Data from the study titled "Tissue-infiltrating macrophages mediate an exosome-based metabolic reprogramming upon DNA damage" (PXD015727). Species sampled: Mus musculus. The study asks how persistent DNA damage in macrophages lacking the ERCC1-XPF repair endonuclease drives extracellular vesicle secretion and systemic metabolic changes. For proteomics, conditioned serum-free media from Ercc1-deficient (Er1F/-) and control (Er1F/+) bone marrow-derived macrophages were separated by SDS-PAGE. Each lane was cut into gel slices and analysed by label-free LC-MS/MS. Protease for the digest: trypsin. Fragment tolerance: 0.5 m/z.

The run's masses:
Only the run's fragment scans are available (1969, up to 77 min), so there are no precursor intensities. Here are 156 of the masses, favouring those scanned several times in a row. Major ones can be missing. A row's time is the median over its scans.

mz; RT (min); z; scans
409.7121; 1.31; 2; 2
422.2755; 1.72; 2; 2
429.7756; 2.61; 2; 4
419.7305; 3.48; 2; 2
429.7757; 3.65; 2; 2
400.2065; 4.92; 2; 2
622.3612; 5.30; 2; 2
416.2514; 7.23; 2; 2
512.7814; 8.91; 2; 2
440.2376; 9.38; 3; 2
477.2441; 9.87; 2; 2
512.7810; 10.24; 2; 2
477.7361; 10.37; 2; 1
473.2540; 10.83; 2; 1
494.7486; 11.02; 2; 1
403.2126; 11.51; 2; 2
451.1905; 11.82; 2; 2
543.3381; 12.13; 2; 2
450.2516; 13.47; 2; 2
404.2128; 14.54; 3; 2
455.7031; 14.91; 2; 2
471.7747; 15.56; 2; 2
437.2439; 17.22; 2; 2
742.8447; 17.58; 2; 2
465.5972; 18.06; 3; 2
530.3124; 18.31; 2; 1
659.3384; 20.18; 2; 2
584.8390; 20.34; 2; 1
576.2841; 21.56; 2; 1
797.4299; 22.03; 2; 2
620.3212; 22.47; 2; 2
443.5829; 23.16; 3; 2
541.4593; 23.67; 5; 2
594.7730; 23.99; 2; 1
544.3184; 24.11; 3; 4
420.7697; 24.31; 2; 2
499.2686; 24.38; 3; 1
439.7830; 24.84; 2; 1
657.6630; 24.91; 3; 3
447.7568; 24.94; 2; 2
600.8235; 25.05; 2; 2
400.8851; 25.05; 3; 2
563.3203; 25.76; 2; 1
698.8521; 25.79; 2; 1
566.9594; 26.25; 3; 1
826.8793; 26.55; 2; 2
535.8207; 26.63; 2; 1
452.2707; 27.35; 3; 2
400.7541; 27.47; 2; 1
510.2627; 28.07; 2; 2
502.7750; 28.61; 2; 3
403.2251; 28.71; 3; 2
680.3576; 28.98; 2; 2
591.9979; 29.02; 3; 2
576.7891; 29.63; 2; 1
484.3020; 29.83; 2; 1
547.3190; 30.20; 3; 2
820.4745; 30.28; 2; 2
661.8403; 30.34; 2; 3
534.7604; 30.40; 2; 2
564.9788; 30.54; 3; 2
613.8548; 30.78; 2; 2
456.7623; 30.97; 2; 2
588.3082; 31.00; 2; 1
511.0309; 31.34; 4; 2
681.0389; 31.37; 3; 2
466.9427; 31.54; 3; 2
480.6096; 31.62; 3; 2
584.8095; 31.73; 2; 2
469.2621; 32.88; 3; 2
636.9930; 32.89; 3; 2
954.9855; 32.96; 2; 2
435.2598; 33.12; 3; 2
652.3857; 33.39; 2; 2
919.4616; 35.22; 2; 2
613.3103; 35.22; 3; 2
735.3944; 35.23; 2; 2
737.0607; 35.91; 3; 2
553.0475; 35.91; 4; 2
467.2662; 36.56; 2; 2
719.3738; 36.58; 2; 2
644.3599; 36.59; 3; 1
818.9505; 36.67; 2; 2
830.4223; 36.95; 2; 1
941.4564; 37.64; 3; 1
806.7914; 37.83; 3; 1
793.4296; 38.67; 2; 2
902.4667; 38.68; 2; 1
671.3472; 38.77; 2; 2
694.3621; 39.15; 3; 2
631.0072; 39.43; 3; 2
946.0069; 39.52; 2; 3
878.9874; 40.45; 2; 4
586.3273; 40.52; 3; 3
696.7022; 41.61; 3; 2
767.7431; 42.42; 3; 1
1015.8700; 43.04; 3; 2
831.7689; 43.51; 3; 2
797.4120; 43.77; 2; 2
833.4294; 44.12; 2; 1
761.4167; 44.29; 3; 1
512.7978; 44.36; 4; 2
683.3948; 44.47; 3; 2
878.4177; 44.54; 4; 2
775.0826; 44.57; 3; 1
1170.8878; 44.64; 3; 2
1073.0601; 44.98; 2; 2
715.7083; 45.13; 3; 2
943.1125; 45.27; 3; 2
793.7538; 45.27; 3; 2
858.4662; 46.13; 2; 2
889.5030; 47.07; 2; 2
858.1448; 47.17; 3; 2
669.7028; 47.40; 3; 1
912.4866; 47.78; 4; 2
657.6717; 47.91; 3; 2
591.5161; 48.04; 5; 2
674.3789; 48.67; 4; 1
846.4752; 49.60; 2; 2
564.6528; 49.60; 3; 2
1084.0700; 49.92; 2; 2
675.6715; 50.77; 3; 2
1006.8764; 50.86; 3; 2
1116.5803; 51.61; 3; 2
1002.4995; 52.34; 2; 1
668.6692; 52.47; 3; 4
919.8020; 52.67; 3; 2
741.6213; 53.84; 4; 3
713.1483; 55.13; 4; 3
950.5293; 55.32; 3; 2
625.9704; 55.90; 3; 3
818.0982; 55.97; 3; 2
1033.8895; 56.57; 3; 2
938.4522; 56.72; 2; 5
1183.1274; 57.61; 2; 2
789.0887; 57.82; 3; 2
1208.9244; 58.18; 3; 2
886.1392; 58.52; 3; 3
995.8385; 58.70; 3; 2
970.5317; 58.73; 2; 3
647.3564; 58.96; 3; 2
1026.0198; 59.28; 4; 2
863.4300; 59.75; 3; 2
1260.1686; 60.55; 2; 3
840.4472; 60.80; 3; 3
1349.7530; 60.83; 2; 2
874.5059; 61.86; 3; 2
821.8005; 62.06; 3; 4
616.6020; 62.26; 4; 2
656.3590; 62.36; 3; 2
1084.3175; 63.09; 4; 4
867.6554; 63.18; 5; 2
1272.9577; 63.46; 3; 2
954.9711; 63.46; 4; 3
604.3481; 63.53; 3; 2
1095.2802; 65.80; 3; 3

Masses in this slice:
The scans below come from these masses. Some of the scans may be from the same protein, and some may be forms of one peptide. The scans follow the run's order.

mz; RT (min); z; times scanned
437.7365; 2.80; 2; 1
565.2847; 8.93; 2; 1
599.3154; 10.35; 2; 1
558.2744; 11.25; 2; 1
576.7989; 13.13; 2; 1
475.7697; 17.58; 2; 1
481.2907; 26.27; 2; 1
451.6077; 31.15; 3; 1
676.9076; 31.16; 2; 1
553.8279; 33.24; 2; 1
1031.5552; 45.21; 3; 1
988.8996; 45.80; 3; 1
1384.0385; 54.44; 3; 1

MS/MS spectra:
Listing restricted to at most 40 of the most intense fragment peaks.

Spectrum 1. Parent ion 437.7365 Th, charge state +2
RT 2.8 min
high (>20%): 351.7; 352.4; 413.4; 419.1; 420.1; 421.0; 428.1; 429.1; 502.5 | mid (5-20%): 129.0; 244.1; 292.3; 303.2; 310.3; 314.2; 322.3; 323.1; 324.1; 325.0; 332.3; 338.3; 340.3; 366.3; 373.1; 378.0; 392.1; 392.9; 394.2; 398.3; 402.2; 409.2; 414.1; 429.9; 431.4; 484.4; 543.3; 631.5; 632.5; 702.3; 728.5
Assigned peaks: b3 at 244.1; y3-H2O at 314.2; y3 at 332.3; y7²⁺ at 351.7; b4 at 373.1; parent-H2O²⁺ at 429.1; y4 at 431.4; y5-H2O at 484.4; y5 at 502.5; b6 at 543.3; y6 at 631.5; y7 at 702.3; b8 at 728.5
Putative peptide: GDAEAVKGK, confident, 99%

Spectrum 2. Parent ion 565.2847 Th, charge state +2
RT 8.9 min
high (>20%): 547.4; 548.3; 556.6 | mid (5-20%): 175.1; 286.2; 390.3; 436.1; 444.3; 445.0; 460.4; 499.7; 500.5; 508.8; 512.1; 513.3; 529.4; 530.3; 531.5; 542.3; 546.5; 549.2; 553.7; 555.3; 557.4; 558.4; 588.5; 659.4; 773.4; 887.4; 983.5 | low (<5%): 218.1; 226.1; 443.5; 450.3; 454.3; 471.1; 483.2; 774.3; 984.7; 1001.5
Assigned peaks: y2 at 218.1; b2-NH3 at 226.1; y8²⁺ at 444.3; b4-NH3 at 454.3; y4 at 460.4; b4 at 471.1; y9²⁺ at 508.8; b5 at 542.3; parent-H2O²⁺ at 556.6; y5 at 588.5; y6 at 659.4; y7 at 773.4; y7+i at 774.3; y8 at 887.4; b9 at 983.5; b9+i at 984.7
Putative peptide: [+42.0106]-AENNAQNKAK, confident, 99%

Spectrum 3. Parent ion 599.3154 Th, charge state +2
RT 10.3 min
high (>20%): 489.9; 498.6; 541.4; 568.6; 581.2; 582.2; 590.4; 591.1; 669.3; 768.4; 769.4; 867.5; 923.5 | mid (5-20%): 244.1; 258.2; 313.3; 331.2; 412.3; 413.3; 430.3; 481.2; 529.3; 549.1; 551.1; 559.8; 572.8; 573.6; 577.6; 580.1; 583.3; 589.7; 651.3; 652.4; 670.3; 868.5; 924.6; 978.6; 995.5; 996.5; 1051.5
Assigned peaks: y2-NH3 at 258.2; b3-H2O at 313.3; b3 at 331.2; y3 or b4-H2O at 412.3; b4 at 430.3; y8²⁺ at 498.6; b5 at 529.3; y4 at 541.4; y9²⁺ at 549.1; parent-H2O²⁺ at 590.4; y5-H2O at 651.3; y5-NH3 at 652.4; y5 at 669.3; y5+i at 670.3; y6 at 768.4; y7 at 867.5; y7+i at 868.5; b8 at 923.5; b8+i at 924.6; y8-NH3 at 978.6; y8 at 995.5; y8+i at 996.5; b9 at 1051.5
Putative peptide: TTQVVQEHQK, confident, 99%

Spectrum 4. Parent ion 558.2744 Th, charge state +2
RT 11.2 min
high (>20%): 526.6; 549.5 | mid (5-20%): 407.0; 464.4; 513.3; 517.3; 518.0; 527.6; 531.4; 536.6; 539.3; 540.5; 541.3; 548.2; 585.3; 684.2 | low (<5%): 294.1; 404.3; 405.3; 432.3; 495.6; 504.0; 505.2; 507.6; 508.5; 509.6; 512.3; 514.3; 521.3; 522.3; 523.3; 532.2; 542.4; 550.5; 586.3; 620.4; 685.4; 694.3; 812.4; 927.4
Assigned peaks: y2 at 294.1; b4 at 432.3; b5-H2O at 513.3; b5 at 531.4; b5+i at 532.2; parent-H2O²⁺ at 549.5; y4 at 585.3; y4+i at 586.3; y5 at 684.2; y5+i at 685.4; b6 at 694.3; y6 at 812.4; y7 at 927.4
Putative peptide: TSDKVYQM[+15.9949]K, confident, 99%

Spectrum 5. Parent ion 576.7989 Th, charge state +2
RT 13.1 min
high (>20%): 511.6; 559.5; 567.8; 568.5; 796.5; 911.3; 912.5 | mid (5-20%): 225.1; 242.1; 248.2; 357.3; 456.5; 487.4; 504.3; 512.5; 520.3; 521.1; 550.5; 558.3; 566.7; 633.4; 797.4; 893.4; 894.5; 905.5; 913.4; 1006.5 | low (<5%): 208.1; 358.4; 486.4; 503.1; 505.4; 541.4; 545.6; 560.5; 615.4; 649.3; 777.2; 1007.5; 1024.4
Assigned peaks: b2-NH3 at 225.1; b2 at 242.1; y2 at 248.2; b3 at 357.3; y7²⁺ at 456.5; y4-H2O at 486.4; y4-NH3 at 487.4; b4-NH3 at 503.1; y4 at 504.3; y4+i at 505.4; y8-H2O²⁺ at 511.6; b4 at 520.3; parent-H2O²⁺ at 567.8; y5-H2O at 615.4; y5 at 633.4; b5 at 649.3; b6 at 777.2; y6 at 796.5; y6+i at 797.4; y7-H2O at 893.4; b7 at 905.5; y7 at 911.3; b8 at 1006.5; b8+i at 1007.5
Putative peptide: LQDYEQKTK, confident, 99%

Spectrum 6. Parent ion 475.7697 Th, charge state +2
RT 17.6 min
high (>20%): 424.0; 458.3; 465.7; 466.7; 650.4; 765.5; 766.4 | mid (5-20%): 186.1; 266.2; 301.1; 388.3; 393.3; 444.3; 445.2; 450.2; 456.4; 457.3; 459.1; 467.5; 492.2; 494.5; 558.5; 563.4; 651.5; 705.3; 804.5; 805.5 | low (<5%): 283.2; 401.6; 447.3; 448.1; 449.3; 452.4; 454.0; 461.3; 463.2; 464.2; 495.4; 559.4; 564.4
Assigned peaks: b2 at 186.1; b3-H2O at 283.2; b3 at 301.1; b4 at 388.3; y3 at 393.3; y8²⁺ at 447.3; parent-H2O²⁺ at 466.7; y4 at 492.2; y5 at 563.4; y6 at 650.4; y6+i at 651.5; b7 at 705.3; y7 at 765.5; y7+i at 766.4; b8 at 804.5; b8+i at 805.5
Putative peptide: GKDSAVFVK, confident, 99%

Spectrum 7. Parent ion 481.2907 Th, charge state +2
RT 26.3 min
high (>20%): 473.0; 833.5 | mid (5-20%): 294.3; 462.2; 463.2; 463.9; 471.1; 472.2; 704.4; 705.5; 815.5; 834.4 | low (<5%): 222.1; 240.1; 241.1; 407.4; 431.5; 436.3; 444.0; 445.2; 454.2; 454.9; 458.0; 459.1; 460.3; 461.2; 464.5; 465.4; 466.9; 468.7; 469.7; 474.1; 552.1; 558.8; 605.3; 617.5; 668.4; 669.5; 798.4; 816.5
Assigned peaks: b2-H2O at 240.1; y2 at 294.3; y3 at 407.4; parent-H2O²⁺ at 472.2; y5 at 617.5; b6 at 668.4; b6+i at 669.5; y6 at 704.4; y6+i at 705.5; b7-NH3 at 798.4; b7 at 815.5; y7 at 833.5; y7+i at 834.4
Putative peptide: KESPLLFK, fairly confident, 90%

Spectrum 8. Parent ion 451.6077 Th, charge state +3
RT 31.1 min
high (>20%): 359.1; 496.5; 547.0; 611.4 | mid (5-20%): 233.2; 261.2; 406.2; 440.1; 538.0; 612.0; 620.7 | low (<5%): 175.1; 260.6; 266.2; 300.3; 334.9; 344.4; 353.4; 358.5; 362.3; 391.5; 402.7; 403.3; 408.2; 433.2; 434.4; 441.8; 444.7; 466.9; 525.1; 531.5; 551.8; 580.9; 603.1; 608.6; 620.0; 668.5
Assigned peaks: a2 at 233.2; b2 at 261.2; b3 at 362.3; y3 at 403.3; y8²⁺ at 496.5; y9-H2O²⁺ at 538.0; y9²⁺ at 547.0; b10-H2O²⁺ at 580.9; y10-H2O²⁺ at 611.4; y10²⁺ at 620.7
Putative peptide: IFTPLLHKIDR, confident, 99%

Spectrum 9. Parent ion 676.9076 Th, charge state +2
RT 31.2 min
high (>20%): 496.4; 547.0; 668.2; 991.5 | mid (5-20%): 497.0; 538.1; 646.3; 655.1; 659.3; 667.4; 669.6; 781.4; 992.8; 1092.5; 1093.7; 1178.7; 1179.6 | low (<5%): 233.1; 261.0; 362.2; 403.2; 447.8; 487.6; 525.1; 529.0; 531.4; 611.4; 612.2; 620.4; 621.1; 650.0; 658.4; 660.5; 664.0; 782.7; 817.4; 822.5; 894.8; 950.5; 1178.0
Same neutral mass as scan 8, in a different charge state and at about the same time. The peaks in common include scan 8's b2, b3, y3, y8²⁺, y9²⁺ and y10²⁺.
Assigned peaks: a2 at 233.1; b2 at 261.0; b3 at 362.2; y3 at 403.2; y7²⁺ at 447.8; y8²⁺ at 496.4; y4 at 531.4; y9-H2O²⁺ at 538.1; y9²⁺ at 547.0; y10²⁺ at 620.4; b6-H2O at 667.4; parent-H2O²⁺ at 668.2; y6 at 781.4; b7 at 822.5; b8 at 950.5; y8 at 991.5; y9 at 1092.5; y9+i at 1093.7; b10 at 1178.7; b10+i at 1179.6
Putative peptide: IFTPLLHKIDR, confident, 99%

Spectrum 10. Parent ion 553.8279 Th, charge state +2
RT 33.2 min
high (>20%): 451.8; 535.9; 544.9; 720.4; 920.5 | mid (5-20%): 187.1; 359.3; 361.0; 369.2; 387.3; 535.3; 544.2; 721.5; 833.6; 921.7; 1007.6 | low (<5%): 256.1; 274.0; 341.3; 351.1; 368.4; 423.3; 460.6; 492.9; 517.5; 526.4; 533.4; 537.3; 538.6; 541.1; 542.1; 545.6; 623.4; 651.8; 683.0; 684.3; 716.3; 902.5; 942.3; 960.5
Assigned peaks: b2 at 187.1; b3-H2O at 256.1; b3 at 274.0; a4 at 359.3; y6²⁺ at 361.0; b4-H2O at 369.2; b4 at 387.3; y3 at 423.3; y8-H2O²⁺ at 451.8; parent-H2O²⁺ at 544.9; y5 at 623.4; b7 at 684.3; y6 at 720.4; y6+i at 721.5; y7 at 833.6; y8-H2O at 902.5; y8 at 920.5; b9 at 960.5; y9 at 1007.6
Putative peptide: VSSLPTVYLK, confident, 99%

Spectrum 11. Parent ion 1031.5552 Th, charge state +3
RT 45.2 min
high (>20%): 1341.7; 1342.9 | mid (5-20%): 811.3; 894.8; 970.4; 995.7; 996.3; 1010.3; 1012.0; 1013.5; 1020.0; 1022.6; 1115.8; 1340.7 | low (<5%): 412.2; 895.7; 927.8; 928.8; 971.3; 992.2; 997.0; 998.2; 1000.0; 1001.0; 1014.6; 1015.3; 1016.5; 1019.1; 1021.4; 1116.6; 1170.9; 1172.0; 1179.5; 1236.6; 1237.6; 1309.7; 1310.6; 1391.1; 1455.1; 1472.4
Assigned peaks: b5 at 412.2; y14²⁺ at 811.3; y23³⁺ at 894.8; y17-H2O²⁺ at 1013.5; y17²⁺ at 1022.6; y19²⁺ at 1115.8; y20²⁺ at 1179.5; y26²⁺ at 1455.1
Putative peptide: AIGAVPLIQGEYM[+15.9949]IPC[+57.0215]EKVSSLPTVYLK, fairly confident, 90%

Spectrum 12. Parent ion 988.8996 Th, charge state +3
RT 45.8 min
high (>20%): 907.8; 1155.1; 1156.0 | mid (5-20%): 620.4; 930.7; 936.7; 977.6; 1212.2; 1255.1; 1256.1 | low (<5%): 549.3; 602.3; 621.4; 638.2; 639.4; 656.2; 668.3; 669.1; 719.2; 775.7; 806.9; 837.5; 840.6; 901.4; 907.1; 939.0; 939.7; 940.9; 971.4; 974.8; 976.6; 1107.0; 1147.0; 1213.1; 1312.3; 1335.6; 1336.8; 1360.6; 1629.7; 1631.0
Assigned peaks: b7-H2O at 638.2; y12²⁺ at 668.3; y14²⁺ at 775.7; b18²⁺ at 907.8; y26³⁺ at 936.7; y8 at 939.7; y21²⁺ at 1155.1; y23²⁺ at 1255.1; y12 at 1335.6; y12+i at 1336.8; y25²⁺ at 1360.6
Putative peptide: ASSPISLPPVTHLDLTPSPDVPLTILKR, fairly confident, 90%

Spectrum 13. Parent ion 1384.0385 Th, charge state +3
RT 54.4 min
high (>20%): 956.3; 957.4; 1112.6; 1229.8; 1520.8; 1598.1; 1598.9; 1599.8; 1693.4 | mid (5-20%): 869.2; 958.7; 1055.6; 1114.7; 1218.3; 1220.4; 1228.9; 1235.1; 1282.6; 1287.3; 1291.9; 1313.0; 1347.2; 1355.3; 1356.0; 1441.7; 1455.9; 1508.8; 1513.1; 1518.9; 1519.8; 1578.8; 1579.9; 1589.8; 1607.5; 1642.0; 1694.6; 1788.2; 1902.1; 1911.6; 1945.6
Assigned peaks: y8 at 869.2; y9 at 956.3; y10 at 1055.6; y11 at 1112.6; y23²⁺ at 1228.9; b24²⁺ at 1355.3; y14 at 1441.7; b27²⁺ at 1519.8; b14 at 1578.8; b14+i at 1579.9; y29²⁺ at 1589.8; b29²⁺ at 1598.1; b36²⁺ at 1945.6
Putative peptide: LTAHEPPLLYDLSQDPGENYNVLESIEGVSPEALQALK, tentative, 60%

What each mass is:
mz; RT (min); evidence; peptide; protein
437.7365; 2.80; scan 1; GDAEAVKGK; Lgmn
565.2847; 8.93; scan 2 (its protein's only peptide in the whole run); [+42.0106]-AENNAQNKAK; Mospd2 (rests on one peptide)
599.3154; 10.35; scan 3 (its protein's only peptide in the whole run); TTQVVQEHQK; Galns (rests on one peptide)
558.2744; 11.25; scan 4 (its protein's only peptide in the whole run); TSDKVYQM[+15.9949]K; Casp8 (rests on one peptide)
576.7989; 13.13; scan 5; LQDYEQKTK; Ezr
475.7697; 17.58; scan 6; GKDSAVFVK; Lpl
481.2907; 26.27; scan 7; KESPLLFK; Msn
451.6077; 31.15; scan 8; IFTPLLHKIDR; G6pdx
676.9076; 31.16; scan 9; IFTPLLHKIDR; G6pdx
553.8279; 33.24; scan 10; VSSLPTVYLK; Ctsd
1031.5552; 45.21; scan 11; AIGAVPLIQGEYM[+15.9949]IPC[+57.0215]EKVSSLPTVYLK; Ctsd
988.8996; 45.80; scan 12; ASSPISLPPVTHLDLTPSPDVPLTILKR; Lgmn
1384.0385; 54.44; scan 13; LTAHEPPLLYDLSQDPGENYNVLESIEGVSPEALQALK (uncertain); Arsa, if the peptide is right

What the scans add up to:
- Scans 1 and 12: 2 peptides of Legumain (Lgmn, O89017). These scans cover residues 121-129 and 292-319 of its 435 residues.
- Scans 10 and 11: 2 peptides of Cathepsin D (Ctsd, P18242). These scans cover residues 312-339 of its 410 residues.